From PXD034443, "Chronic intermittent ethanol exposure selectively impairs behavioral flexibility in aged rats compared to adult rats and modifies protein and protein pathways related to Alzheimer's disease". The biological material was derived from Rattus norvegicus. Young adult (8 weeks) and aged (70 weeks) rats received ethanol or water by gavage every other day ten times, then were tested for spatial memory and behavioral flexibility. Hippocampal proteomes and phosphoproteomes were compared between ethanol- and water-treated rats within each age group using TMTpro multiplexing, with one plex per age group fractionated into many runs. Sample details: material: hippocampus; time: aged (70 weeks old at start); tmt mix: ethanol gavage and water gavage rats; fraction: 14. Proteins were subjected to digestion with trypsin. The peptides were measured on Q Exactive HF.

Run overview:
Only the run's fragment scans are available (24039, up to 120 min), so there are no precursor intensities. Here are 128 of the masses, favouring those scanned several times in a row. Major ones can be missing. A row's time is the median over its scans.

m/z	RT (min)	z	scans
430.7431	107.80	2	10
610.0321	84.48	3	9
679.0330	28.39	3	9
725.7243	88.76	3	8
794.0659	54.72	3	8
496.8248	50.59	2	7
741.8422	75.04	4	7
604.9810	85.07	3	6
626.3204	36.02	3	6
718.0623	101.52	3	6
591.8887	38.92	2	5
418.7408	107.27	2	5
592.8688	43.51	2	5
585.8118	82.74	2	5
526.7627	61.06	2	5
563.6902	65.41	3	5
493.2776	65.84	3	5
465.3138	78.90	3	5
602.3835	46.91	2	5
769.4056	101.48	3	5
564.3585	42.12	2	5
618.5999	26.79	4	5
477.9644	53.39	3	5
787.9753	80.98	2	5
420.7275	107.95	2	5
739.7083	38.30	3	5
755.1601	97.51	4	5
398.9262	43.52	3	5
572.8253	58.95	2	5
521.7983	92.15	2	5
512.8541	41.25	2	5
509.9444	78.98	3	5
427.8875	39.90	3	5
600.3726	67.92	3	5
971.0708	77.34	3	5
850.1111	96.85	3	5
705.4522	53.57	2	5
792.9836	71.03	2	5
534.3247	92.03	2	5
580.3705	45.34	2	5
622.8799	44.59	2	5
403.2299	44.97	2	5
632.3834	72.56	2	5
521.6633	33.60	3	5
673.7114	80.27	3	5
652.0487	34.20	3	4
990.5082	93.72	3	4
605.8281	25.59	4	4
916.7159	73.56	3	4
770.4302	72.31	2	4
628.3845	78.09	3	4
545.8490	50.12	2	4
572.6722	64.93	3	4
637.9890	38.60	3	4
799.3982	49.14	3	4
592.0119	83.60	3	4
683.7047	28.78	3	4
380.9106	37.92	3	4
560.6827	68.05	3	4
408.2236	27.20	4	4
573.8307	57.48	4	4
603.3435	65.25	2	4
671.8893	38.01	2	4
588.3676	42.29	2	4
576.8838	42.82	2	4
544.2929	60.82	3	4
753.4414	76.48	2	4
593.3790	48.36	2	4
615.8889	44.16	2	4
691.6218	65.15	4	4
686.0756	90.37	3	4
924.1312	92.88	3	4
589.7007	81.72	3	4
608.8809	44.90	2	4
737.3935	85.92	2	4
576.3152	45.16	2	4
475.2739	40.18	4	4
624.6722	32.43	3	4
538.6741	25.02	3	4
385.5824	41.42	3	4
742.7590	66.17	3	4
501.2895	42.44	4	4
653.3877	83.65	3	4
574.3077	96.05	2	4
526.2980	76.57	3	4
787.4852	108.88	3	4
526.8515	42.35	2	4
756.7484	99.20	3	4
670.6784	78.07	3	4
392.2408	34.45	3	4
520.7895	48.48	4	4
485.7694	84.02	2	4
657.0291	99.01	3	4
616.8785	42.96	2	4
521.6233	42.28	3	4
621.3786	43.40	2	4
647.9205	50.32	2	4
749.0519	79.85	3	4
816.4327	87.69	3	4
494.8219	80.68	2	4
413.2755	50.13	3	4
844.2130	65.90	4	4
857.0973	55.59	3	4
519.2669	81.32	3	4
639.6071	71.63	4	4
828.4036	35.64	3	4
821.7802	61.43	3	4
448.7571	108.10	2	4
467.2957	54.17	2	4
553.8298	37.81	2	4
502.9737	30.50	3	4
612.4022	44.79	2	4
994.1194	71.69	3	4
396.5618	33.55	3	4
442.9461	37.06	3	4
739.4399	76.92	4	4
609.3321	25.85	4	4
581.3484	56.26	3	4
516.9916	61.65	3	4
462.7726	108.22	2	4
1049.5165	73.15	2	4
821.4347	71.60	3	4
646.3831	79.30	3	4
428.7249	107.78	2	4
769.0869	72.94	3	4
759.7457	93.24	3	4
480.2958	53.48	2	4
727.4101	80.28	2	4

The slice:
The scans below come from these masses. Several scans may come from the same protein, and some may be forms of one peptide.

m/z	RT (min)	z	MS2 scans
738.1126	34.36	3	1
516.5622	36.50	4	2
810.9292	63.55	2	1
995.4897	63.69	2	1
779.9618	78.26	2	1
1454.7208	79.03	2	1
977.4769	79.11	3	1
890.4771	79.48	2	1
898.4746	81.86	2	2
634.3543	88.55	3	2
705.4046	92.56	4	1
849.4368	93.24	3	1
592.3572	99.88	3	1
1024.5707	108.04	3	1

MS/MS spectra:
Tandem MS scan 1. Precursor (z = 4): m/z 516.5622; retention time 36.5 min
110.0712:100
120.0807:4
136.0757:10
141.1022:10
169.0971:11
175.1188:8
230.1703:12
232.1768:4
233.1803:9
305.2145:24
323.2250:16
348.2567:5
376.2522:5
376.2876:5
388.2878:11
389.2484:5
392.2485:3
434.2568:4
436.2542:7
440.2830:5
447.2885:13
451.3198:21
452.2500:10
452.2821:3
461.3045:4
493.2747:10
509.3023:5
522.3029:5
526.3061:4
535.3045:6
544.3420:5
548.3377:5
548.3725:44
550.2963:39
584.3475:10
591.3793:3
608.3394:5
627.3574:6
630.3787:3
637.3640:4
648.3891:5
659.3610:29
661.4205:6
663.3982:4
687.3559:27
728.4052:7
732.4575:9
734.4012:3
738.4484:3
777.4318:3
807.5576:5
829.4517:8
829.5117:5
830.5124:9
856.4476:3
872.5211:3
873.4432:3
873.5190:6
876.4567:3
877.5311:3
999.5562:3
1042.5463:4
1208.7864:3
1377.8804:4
Ions assigned: 110.0712 -> immonium H, 141.1022 -> PA-CO internal, 169.0971 -> PA internal, 305.2145 -> tag ion, 436.2542 -> b1, 451.3198 -> y1, 493.2747 -> b2, 522.3029 -> a3, 548.3377 -> K[TMTpro]D internal, 548.3725 -> y2, 550.2963 -> b3, 659.3610 -> a4, 661.4205 -> LK[TMTpro]D internal, 663.3982 -> y3, 687.3559 -> b4, 732.4575 -> ALK[TMTpro]D internal, 829.5117 -> PALK[TMTpro]D internal, 1208.7864 -> y5
Leading candidate: [TMTpro]-MGGHPALK[TMTpro]DPK[TMTpro] - confident
From: A-kinase anchoring protein 9 (Akap9, A0A0G2K548)

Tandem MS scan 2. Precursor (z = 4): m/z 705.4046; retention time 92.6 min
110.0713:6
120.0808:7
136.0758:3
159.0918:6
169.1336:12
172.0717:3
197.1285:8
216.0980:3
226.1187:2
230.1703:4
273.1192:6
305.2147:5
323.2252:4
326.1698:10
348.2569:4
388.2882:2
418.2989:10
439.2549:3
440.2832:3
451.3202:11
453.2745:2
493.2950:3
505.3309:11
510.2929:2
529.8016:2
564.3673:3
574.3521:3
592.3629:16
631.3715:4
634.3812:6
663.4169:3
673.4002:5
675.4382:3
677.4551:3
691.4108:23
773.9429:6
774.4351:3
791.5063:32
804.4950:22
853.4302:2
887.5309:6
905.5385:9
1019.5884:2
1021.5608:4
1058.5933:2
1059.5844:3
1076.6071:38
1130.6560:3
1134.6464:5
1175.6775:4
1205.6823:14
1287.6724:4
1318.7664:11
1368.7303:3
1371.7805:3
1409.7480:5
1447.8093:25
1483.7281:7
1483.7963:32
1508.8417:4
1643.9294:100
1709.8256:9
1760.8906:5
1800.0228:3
Ions assigned: 159.0918 -> immonium W, 169.1336 -> VP-CO internal, 172.0717 -> NG internal, 197.1285 -> VP internal, 216.0980 -> TN internal, 273.1192 -> TNG internal, 305.2147 -> tag ion, 326.1698 -> PVE internal, 418.2989 -> b1, 439.2549 -> PVEI internal, 451.3202 -> y1, 505.3309 -> b2, 510.2929 -> PVEIA internal, 663.4169 -> a3, 673.4002 -> b3-H2O, 691.4108 -> b3, 773.9429 -> y11²⁺, 791.5063 -> y4, 804.4950 -> b4, 887.5309 -> b5-H2O, 905.5385 -> b5, 1019.5884 -> b6, 1021.5608 -> y6, 1058.5933 -> b7-H2O, 1059.5844 -> b7-NH3, 1076.6071 -> b7, 1134.6464 -> y7, 1175.6775 -> b8, 1205.6823 -> y8, 1318.7664 -> y9, 1447.8093 -> y10, 1643.9294 -> y12, 1800.0228 -> y14
Leading candidate: [TMTpro]-ISWLTNGVPVEIALDDPSRK[TMTpro] - confident
From: Neuronal cell adhesion molecule (Nrcam, P97686)

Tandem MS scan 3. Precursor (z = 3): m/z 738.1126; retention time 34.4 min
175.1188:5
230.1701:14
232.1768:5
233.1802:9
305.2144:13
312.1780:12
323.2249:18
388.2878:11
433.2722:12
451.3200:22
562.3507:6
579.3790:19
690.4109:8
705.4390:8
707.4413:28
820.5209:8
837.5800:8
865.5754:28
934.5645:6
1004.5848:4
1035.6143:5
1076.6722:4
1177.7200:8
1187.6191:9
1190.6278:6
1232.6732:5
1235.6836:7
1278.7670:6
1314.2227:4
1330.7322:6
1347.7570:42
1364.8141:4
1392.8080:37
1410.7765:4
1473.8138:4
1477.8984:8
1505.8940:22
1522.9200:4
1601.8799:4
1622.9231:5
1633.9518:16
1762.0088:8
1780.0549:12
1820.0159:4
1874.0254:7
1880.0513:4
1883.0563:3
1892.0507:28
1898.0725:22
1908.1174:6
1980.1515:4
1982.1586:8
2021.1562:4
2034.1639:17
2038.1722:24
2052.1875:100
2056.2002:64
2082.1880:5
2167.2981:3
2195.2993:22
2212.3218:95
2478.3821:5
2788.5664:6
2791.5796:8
Ions assigned: 305.2144 -> tag ion, 433.2722 -> b1, 451.3200 -> y1, 562.3507 -> y2-NH3, 579.3790 -> y2, 690.4109 -> y3-NH3, 707.4413 -> y3, 820.5209 -> y4, 837.5800 -> a2, 865.5754 -> b2, 934.5645 -> y5, 1035.6143 -> y6, 1076.6722 -> b5, 1177.7200 -> b6, 1278.7670 -> b7, 1330.7322 -> y10-NH3, 1347.7570 -> y10, 1364.8141 -> a8, 1392.8080 -> b8, 1477.8984 -> a9, 1505.8940 -> b9, 1633.9518 -> b10, 1762.0088 -> b11, 1780.0549 -> y11, 2212.3218 -> prec
Leading candidate: [TMTpro]-QK[TMTpro]PGGTTNLQQK[TMTpro] - confident
From: Inactive tyrosine-protein kinase PRAG1 (Prag1, D3ZMK9)

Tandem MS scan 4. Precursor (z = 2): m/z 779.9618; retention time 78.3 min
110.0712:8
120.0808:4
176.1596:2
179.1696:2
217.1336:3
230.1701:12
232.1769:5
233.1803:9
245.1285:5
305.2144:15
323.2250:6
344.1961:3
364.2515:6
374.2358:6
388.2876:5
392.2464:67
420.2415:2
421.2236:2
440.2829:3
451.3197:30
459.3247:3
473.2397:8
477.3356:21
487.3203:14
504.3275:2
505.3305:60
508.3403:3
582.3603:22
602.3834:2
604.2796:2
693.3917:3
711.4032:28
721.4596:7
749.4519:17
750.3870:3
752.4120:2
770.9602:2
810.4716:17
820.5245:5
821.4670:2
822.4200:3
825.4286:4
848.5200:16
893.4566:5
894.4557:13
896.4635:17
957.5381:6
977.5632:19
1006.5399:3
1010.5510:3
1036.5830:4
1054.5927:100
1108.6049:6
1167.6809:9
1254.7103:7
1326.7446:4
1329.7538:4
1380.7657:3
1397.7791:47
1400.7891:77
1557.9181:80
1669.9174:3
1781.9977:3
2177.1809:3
Ions assigned: 120.0808 -> immonium F, 217.1336 -> PF-CO internal, 245.1285 -> PF internal, 305.2144 -> tag ion, 344.1961 -> PFV internal, 364.2515 -> a1, 392.2464 -> b1, 451.3197 -> y1, 473.2397 -> PFVE internal, 477.3356 -> a2, 487.3203 -> b2-H2O, 505.3305 -> b2, 582.3603 -> y2, 602.3834 -> b3, 604.2796 -> PFVEM internal, 693.3917 -> y3-H2O, 711.4032 -> y3, 721.4596 -> a4, 749.4519 -> b4, 770.9602 -> prec-H2O²⁺, 810.4716 -> y4, 820.5245 -> a5, 848.5200 -> b5, 957.5381 -> y5, 977.5632 -> b6, 1036.5830 -> y6-H2O, 1054.5927 -> y6, 1108.6049 -> b7, 1167.6809 -> y7
Leading candidate: [TMTpro]-SIPFVEMK[TMTpro] - confident
From: Tenascin-R (Tnr, Q05546)

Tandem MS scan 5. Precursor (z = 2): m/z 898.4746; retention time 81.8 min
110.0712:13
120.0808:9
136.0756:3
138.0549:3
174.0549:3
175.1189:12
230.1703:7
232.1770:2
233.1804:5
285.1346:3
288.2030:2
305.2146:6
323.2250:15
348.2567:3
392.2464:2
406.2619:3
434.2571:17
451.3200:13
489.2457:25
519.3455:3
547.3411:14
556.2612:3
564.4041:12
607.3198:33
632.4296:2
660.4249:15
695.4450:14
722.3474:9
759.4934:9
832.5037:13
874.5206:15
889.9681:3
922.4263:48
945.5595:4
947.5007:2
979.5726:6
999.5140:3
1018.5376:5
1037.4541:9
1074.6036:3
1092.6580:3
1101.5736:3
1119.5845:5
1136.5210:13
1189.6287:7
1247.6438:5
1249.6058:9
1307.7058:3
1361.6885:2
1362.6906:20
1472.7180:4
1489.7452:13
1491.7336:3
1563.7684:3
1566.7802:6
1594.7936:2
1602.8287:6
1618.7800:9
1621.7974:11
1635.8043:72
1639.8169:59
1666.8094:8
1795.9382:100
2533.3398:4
Ions assigned: 175.1189 -> y1, 288.2030 -> y2, 305.2146 -> tag ion, 406.2619 -> a1, 434.2571 -> b1, 489.2457 -> y3-NH3, 519.3455 -> a2, 547.3411 -> b2, 607.3198 -> y4, 632.4296 -> a3, 660.4249 -> b3, 722.3474 -> y5, 759.4934 -> b4, 874.5206 -> b5, 889.9681 -> prec-NH3²⁺, 922.4263 -> y7, 945.5595 -> b6, 1037.4541 -> y8, 1074.6036 -> b7, 1136.5210 -> y9, 1189.6287 -> b8, 1249.6058 -> y10, 1362.6906 -> y11, 1795.9382 -> prec
Leading candidate: [TMTpro]-ELIVDAEDTW[Dioxidation]IR - probable
From: Tenascin-R (Tnr, Q05546)

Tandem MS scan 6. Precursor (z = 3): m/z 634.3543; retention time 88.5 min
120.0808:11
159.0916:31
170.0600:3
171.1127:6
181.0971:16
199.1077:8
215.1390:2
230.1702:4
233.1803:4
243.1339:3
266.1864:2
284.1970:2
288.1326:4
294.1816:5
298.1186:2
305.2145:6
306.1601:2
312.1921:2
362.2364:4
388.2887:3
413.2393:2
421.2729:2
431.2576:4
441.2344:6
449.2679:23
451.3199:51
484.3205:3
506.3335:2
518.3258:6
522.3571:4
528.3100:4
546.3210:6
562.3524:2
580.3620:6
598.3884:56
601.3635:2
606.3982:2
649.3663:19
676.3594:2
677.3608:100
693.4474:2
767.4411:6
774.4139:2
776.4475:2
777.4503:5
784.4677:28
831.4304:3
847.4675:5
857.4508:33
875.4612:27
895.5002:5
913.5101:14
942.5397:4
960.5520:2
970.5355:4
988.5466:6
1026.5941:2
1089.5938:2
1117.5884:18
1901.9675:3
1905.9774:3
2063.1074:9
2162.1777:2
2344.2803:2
Ions assigned: 120.0808 -> immonium F, 159.0916 -> immonium W, 171.1127 -> PT-CO internal, 181.0971 -> PT-H2O internal, 199.1077 -> PT internal, 215.1390 -> TI internal, 243.1339 -> IE internal, 294.1816 -> PTI-H2O internal, 305.2145 -> tag ion, 312.1921 -> PTI internal, 362.2364 -> b1, 421.2729 -> a2, 431.2576 -> b2-H2O, 441.2344 -> PTIE internal, 449.2679 -> b2, 451.3199 -> y1, 518.3258 -> a3, 528.3100 -> b3-H2O, 546.3210 -> b3, 598.3884 -> y2, 649.3663 -> a4, 677.3608 -> b4, 767.4411 -> y3-NH3, 774.4139 -> b5, 784.4677 -> y3, 847.4675 -> a6, 857.4508 -> b6-H2O, 875.4612 -> b6, 895.5002 -> y4-H2O, 913.5101 -> y4, 960.5520 -> a7, 970.5355 -> b7-H2O, 988.5466 -> b7, 1026.5941 -> y5, 1089.5938 -> a8, 1117.5884 -> b8
Leading candidate: [TMTpro]-GSPMPTIEWFK[TMTpro] - confident
From: Neuronal cell adhesion molecule (Nrcam, P97686)

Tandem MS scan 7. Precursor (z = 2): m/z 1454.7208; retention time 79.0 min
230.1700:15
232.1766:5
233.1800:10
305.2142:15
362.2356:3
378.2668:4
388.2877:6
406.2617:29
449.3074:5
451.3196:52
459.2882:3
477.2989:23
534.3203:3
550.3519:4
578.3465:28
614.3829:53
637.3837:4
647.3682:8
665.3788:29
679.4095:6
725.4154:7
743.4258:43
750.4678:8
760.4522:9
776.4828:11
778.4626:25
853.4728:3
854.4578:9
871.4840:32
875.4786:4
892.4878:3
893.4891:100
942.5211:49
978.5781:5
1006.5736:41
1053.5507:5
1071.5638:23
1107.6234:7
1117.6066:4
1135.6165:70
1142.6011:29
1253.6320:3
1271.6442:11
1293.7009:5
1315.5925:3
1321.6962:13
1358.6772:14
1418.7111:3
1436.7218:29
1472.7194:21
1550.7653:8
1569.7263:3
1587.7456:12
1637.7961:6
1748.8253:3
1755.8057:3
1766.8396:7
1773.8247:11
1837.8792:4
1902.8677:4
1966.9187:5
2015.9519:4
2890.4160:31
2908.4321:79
Ions assigned: 305.2142 -> tag ion, 378.2668 -> a1, 406.2617 -> b1, 449.3074 -> a2, 451.3196 -> y1, 459.2882 -> b2-H2O, 477.2989 -> b2, 550.3519 -> a3, 578.3465 -> b3, 614.3829 -> y2, 637.3837 -> a4, 647.3682 -> b4-H2O, 665.3788 -> b4, 725.4154 -> y3-H2O, 743.4258 -> y3, 750.4678 -> a5, 760.4522 -> b5-H2O, 778.4626 -> b5, 853.4728 -> y4-H2O, 854.4578 -> y4-NH3, 871.4840 -> y4, 875.4786 -> b6-H2O, 893.4891 -> b6, 942.5211 -> y5, 978.5781 -> a7, 1006.5736 -> b7, 1053.5507 -> y6-H2O, 1071.5638 -> y6, 1107.6234 -> a8, 1117.6066 -> b8-H2O, 1135.6165 -> b8, 1142.6011 -> y7, 1253.6320 -> y8-H2O, 1271.6442 -> y8, 1293.7009 -> a9, 1321.6962 -> b9, 1358.6772 -> y9, 1418.7111 -> b10-H2O, 1436.7218 -> b10, 1472.7194 -> y10, 1550.7653 -> b11, 1569.7263 -> y11-H2O, 1587.7456 -> y11, 1637.7961 -> b12, 1748.8253 -> b13-H2O, 1755.8057 -> y12-H2O, 1766.8396 -> b13, 1773.8247 -> y12, 1837.8792 -> b14, 1902.8677 -> y13, 1966.9187 -> b15, 2015.9519 -> y14, 2908.4321 -> prec
Leading candidate: [TMTpro]-TATSLDLEWDNSEAEAQEYK[TMTpro] - confident
From: Tenascin-R (Tnr, Q05546)

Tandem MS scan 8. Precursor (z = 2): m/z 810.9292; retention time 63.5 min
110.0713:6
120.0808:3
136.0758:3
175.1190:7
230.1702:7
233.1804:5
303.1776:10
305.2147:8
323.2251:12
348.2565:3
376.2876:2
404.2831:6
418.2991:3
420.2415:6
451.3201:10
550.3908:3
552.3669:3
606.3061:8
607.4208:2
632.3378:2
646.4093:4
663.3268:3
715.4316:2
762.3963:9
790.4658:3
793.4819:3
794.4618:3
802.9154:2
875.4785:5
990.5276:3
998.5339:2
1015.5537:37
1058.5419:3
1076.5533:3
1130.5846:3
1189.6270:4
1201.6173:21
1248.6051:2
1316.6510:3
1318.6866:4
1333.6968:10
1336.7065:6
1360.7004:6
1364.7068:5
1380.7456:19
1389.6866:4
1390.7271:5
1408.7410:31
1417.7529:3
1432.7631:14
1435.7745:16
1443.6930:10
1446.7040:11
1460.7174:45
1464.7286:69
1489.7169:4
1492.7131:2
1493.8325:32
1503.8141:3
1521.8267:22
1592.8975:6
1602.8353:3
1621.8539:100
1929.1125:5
Ions assigned: 175.1190 -> y1, 303.1776 -> y2, 305.2147 -> tag ion, 420.2415 -> b1, 606.3061 -> b3, 632.3378 -> y5, 663.3268 -> b4, 762.3963 -> b5, 875.4785 -> b6, 998.5339 -> y9-NH3, 1015.5537 -> y9, 1058.5419 -> b8-H2O, 1076.5533 -> b8, 1130.5846 -> y10, 1201.6173 -> y11, 1318.6866 -> b10
Leading candidate: [TMTpro]-DADGVLNSLEQR - confident
From: A-kinase anchoring protein 9 (Akap9, A0A0G2K548)

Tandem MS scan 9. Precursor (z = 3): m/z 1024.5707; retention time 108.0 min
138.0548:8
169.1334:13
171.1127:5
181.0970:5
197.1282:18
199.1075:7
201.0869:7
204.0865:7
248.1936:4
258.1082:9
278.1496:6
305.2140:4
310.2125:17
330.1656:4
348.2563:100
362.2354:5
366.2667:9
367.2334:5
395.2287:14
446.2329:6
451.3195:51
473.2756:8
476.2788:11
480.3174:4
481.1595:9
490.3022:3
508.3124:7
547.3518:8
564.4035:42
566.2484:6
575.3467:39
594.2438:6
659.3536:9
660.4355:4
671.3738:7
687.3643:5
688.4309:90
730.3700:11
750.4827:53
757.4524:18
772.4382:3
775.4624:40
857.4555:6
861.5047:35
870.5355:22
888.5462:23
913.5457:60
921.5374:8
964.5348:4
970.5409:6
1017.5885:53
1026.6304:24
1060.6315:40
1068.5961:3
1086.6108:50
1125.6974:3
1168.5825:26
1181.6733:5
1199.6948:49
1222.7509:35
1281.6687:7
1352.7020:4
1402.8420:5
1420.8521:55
Ions assigned: 169.1334 -> PV-CO internal, 171.1127 -> GL internal, 181.0970 -> PT-H2O internal, 197.1282 -> PV internal, 199.1075 -> PT internal, 201.0869 -> AE internal, 258.1082 -> AEG internal, 305.2140 -> tag ion, 310.2125 -> PVI internal, 330.1656 -> SLE internal, 362.2354 -> b1, 367.2334 -> y3-NH3²⁺, 395.2287 -> PTPV internal, 451.3195 -> y1, 473.2756 -> PVIY internal, 476.2788 -> b2, 481.1595 -> SLEC[Trioxidation] internal, 508.3124 -> PTPVI internal, 547.3518 -> a3, 564.4035 -> y2, 575.3467 -> b3, 659.3536 -> PVIYW internal, 660.4355 -> a4, 671.3738 -> PTPVIY internal, 688.4309 -> b4, 750.4827 -> y3, 757.4524 -> b5-H2O, 772.4382 -> PVIYWI internal, 775.4624 -> b5, 870.5355 -> b6-H2O, 888.5462 -> b6, 913.5457 -> y4, 1017.5885 -> b7, 1026.6304 -> y5, 1125.6974 -> y6, 1168.5825 -> b8, 1222.7509 -> y7, 1281.6687 -> b9, 1352.7020 -> b10, 1402.8420 -> y9-H2O, 1420.8521 -> y9
Leading candidate: [TMTpro]-GNVLSLEC[Trioxidation]IAEGLPTPVIYWIK[TMTpro] - probable
From: Neuronal cell adhesion molecule (Nrcam, P97686)

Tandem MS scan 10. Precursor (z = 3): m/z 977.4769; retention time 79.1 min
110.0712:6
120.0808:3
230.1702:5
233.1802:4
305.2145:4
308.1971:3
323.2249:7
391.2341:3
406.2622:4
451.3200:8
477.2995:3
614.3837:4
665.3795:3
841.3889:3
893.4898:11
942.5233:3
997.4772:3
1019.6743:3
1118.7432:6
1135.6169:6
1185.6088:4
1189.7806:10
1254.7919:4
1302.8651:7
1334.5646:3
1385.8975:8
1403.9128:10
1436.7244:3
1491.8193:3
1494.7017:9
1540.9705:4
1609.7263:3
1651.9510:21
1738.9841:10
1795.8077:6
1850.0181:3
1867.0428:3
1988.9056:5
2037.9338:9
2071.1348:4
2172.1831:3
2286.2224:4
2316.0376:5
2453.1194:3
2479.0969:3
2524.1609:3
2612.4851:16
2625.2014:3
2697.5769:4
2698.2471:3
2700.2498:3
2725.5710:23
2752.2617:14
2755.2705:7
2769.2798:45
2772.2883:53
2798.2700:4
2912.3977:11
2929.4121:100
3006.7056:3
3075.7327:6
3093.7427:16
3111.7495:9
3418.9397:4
Ions assigned: 305.2145 -> tag ion, 406.2622 -> b1, 451.3200 -> y1, 477.2995 -> b2, 614.3837 -> y2, 665.3795 -> b4, 893.4898 -> b6, 942.5233 -> y5, 1135.6169 -> b8, 1436.7244 -> b10, 1494.7017 -> y10, 1609.7263 -> y11, 1795.8077 -> y12, 1988.9056 -> b15, 2037.9338 -> y14
Leading candidate: [TMTpro]-TATSLDLEWDNSEAEAQEYK[TMTpro] with a sodium ion in place of a proton (+21.982 Da); the site is not settled - possible
From: Tenascin-R (Tnr, Q05546), if the peptide is right

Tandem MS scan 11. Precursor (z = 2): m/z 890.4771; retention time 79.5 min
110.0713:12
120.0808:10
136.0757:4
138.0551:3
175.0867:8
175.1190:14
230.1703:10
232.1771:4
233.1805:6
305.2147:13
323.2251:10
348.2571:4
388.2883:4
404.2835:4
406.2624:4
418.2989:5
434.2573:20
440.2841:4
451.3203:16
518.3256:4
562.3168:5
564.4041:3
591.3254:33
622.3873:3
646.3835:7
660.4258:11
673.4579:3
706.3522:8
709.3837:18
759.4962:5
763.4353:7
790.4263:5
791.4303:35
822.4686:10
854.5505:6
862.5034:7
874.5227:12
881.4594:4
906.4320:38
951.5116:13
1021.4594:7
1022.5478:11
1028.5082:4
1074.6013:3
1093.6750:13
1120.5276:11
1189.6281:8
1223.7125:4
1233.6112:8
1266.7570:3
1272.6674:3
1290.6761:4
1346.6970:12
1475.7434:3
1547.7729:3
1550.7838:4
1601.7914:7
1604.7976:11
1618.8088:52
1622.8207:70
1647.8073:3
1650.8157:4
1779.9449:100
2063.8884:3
Relative to scan 5, this peptide measures about 16.00 Da lighter. Shared peaks include that scan's b1, b3, b4, b5, b7, b8 and y1. Moved by the same mass: that scan's y4 to 591.3254, y5 to 706.3522, y7 to 906.4320, y8 to 1021.4594, y9 to 1120.5276.
Ions assigned: 175.1190 -> y1, 305.2147 -> tag ion, 406.2624 -> a1, 434.2573 -> b1, 591.3254 -> y4, 660.4258 -> b3, 706.3522 -> y5, 759.4962 -> b4, 874.5227 -> b5, 906.4320 -> y7, 1021.4594 -> y8, 1074.6013 -> b7, 1120.5276 -> y9, 1189.6281 -> b8, 1233.6112 -> y10, 1272.6674 -> b9-H2O, 1290.6761 -> b9, 1346.6970 -> y11, 1779.9449 -> prec
Leading candidate: [TMTpro]-ELIVDAEDTW[Oxidation]IR - likely
From: Tenascin-R (Tnr, Q05546), if the peptide is right

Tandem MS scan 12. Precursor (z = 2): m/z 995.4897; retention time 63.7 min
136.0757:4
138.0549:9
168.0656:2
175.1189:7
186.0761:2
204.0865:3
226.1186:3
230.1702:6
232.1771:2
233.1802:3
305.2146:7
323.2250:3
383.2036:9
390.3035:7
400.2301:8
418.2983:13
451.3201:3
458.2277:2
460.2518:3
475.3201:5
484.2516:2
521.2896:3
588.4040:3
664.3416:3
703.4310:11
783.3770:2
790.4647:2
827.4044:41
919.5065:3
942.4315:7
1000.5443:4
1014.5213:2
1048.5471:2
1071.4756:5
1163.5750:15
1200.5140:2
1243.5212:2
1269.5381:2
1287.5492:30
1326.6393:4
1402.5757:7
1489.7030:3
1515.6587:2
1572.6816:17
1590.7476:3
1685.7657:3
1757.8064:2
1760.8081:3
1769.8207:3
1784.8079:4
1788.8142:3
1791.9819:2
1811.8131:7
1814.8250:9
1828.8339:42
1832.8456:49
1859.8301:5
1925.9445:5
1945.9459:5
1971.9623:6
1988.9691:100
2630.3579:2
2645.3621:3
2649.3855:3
Ions assigned: 136.0757 -> immonium Y, 175.1189 -> y1, 226.1186 -> PQ internal, 305.2146 -> tag ion, 383.2036 -> y3-NH3, 390.3035 -> a1, 400.2301 -> y3, 418.2983 -> b1, 475.3201 -> b2, 484.2516 -> y4-NH3, 588.4040 -> b3, 664.3416 -> y5, 703.4310 -> b4, 790.4647 -> b5, 827.4044 -> y6, 919.5065 -> b6, 942.4315 -> y7, 1048.5471 -> b7, 1071.4756 -> y8, 1163.5750 -> b8, 1200.5140 -> y9, 1269.5381 -> y10-H2O, 1287.5492 -> y10, 1326.6393 -> b9, 1402.5757 -> y11, 1489.7030 -> b10, 1515.6587 -> y12, 1572.6816 -> y13, 1590.7476 -> b11
Leading candidate: [TMTpro]-LGLDSEEDYYTPQR - confident
From: Serine/threonine-protein kinase Nek9 (Nek9, A0A8I6AQL7)

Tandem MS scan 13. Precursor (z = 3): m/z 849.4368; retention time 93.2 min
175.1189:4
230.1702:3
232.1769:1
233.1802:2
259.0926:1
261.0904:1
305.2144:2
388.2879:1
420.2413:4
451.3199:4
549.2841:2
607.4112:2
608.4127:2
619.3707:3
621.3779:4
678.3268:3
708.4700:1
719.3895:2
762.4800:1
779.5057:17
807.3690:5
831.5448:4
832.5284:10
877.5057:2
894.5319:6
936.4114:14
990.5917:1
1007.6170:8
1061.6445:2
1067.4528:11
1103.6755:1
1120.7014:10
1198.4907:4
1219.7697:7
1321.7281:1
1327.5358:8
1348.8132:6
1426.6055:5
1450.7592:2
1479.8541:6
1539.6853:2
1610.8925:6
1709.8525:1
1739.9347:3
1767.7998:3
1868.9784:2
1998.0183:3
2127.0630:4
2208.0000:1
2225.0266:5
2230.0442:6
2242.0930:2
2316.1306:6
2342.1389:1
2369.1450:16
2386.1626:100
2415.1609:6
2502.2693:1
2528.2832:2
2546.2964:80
Ions assigned: 175.1189 -> y1, 305.2144 -> tag ion, 420.2413 -> b1, 549.2841 -> b2, 678.3268 -> b3, 708.4700 -> y3, 762.4800 -> y4-NH3, 779.5057 -> y4, 807.3690 -> b4, 877.5057 -> y5-NH3, 894.5319 -> y5, 936.4114 -> b5, 990.5917 -> y6-NH3, 1007.6170 -> y6, 1067.4528 -> b6, 1103.6755 -> y7-NH3, 1120.7014 -> y7, 1198.4907 -> b7, 1219.7697 -> y8, 1327.5358 -> b8, 1348.8132 -> y9, 1426.6055 -> b9, 1479.8541 -> y10, 1539.6853 -> b10, 1610.8925 -> y11, 1739.9347 -> y12, 1767.7998 -> b12, 1868.9784 -> y13, 1998.0183 -> y14, 2127.0630 -> y15, 2546.2964 -> prec
Leading candidate: [TMTpro]-DEEEEMMEVLLDATK[TMTpro]R - confident
From: Tenascin-R (Tnr, Q05546)

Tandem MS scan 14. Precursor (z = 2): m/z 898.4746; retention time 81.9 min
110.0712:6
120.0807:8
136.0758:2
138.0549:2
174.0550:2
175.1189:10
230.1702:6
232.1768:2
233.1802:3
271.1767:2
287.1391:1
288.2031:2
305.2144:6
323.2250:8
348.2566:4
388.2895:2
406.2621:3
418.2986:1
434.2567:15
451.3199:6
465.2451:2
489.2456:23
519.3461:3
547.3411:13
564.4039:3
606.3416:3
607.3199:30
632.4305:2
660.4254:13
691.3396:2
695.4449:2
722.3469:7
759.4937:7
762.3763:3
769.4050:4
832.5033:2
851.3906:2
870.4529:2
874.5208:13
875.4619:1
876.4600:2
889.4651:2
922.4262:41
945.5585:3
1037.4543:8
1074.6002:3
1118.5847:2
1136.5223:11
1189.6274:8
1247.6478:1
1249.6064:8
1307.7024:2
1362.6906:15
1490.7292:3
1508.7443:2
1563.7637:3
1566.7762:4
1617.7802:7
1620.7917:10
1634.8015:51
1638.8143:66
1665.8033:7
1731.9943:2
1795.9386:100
The same precursor as scan 5 and at about the same time. Recurring here: that scan's y2, y4, y5, y7, y8, y9, y10 and y11.
Ions assigned: 175.1189 -> y1, 271.1767 -> y2-NH3, 288.2031 -> y2, 305.2144 -> tag ion, 406.2621 -> a1, 434.2567 -> b1, 489.2456 -> y3-NH3, 519.3461 -> a2, 547.3411 -> b2, 607.3199 -> y4, 632.4305 -> a3, 660.4254 -> b3, 722.3469 -> y5, 759.4937 -> b4, 851.3906 -> y6, 874.5208 -> b5, 889.4651 -> prec-H2O²⁺, 922.4262 -> y7, 945.5585 -> b6, 1037.4543 -> y8, 1074.6002 -> b7, 1136.5223 -> y9, 1189.6274 -> b8, 1249.6064 -> y10, 1362.6906 -> y11, 1490.7292 -> b10-H2O, 1508.7443 -> b10, 1795.9386 -> prec
Leading candidate: [TMTpro]-ELIVDAEDTW[Dioxidation]IR - probable
From: Tenascin-R (Tnr, Q05546)

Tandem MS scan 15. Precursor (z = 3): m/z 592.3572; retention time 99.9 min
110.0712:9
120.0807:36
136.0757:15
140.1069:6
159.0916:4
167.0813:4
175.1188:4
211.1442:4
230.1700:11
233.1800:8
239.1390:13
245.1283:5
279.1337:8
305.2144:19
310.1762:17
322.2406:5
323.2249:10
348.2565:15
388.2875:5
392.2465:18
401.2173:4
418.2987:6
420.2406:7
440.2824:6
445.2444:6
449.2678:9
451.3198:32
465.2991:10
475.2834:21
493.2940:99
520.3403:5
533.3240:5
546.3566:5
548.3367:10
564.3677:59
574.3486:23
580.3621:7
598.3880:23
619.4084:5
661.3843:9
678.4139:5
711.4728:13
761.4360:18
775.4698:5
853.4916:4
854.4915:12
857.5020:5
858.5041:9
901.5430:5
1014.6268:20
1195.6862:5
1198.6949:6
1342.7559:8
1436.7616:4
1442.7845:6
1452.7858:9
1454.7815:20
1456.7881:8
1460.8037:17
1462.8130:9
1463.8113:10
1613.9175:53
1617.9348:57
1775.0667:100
Ions assigned: none
Leading candidate: none found

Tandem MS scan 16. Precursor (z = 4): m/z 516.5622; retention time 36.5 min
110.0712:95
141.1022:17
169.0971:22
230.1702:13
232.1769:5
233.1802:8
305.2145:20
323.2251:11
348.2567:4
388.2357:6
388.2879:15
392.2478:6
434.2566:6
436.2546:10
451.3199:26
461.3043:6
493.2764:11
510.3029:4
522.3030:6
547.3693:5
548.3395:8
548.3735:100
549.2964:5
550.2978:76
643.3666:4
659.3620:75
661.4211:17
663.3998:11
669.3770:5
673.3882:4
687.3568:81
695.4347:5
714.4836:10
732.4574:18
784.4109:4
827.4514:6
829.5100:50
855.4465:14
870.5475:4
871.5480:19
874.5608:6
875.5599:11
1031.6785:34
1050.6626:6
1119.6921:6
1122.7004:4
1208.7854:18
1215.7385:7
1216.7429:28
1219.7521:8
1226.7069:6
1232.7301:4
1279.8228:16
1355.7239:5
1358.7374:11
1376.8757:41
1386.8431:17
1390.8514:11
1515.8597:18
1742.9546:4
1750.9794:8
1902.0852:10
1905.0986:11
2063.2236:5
The same precursor as scan 1 and at about the same time. Shared peaks include scan 1's b1, b2, b3, b4, y1, y2, y3 and y5.
Ions assigned: 110.0712 -> immonium H, 141.1022 -> PA-CO internal, 169.0971 -> PA internal, 305.2145 -> tag ion, 436.2546 -> b1, 451.3199 -> y1, 493.2764 -> b2, 522.3030 -> a3, 548.3395 -> K[TMTpro]D internal, 548.3735 -> y2, 550.2978 -> b3, 659.3620 -> a4, 661.4211 -> LK[TMTpro]D internal, 663.3998 -> y3, 687.3568 -> b4, 714.4836 -> PALK[TMTpro] internal, 732.4574 -> ALK[TMTpro]D internal, 784.4109 -> b5, 827.4514 -> a6, 829.5100 -> PALK[TMTpro]D internal, 855.4465 -> b6, 1208.7854 -> y5, 1279.8228 -> y6, 1376.8757 -> y7, 1515.8597 -> b9, 2063.2236 -> prec
Leading candidate: [TMTpro]-MGGHPALK[TMTpro]DPK[TMTpro] - confident
From: A-kinase anchoring protein 9 (Akap9, A0A0G2K548)

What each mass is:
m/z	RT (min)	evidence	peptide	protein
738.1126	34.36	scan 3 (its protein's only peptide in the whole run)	[TMTpro]-QK[TMTpro]PGGTTNLQQK[TMTpro]	Prag1 (rests on one peptide)
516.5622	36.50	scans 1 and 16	[TMTpro]-MGGHPALK[TMTpro]DPK[TMTpro]	Akap9
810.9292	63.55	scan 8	[TMTpro]-DADGVLNSLEQR	Akap9
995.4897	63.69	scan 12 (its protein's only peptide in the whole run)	[TMTpro]-LGLDSEEDYYTPQR	Nek9 (rests on one peptide)
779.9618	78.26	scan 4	[TMTpro]-SIPFVEMK[TMTpro]	Tnr
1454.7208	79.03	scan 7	[TMTpro]-TATSLDLEWDNSEAEAQEYK[TMTpro]	Tnr
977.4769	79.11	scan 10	[TMTpro]-TATSLDLEWDNSEAEAQEYK[TMTpro] with a sodium ion in place of a proton (+21.982 Da); the site is not settled (only a guess)	Tnr, if the peptide is right
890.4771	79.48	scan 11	[TMTpro]-ELIVDAEDTW[Oxidation]IR (uncertain)	Tnr, if the peptide is right
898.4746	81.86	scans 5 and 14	[TMTpro]-ELIVDAEDTW[Dioxidation]IR	Tnr
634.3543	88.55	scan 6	[TMTpro]-GSPMPTIEWFK[TMTpro]	Nrcam
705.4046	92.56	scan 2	[TMTpro]-ISWLTNGVPVEIALDDPSRK[TMTpro]	Nrcam
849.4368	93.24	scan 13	[TMTpro]-DEEEEMMEVLLDATK[TMTpro]R	Tnr
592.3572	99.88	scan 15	unlabelled	-
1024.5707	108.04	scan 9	[TMTpro]-GNVLSLEC[Trioxidation]IAEGLPTPVIYWIK[TMTpro]	Nrcam

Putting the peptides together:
- Scans 1, 8 and 16: 2 peptides of A-kinase anchoring protein 9 (Akap9, A0A0G2K548). These scans cover residues 2999-3010 and 3684-3694 of its 3847 residues.
- Scans 2, 6 and 9: 3 peptides of Neuronal cell adhesion molecule (Nrcam, P97686). These scans cover residues 285-306, 392-411 and 480-490 of its 1214 residues.
- Scans 4, 5, 7, 13 and 14: 4 peptides of Tenascin-R (Tnr, Q05546). These scans cover residues 605-624, 811-826, 1082-1093 and 1330-1337 of its 1356 residues. Scans 10 and 11 may belong here too.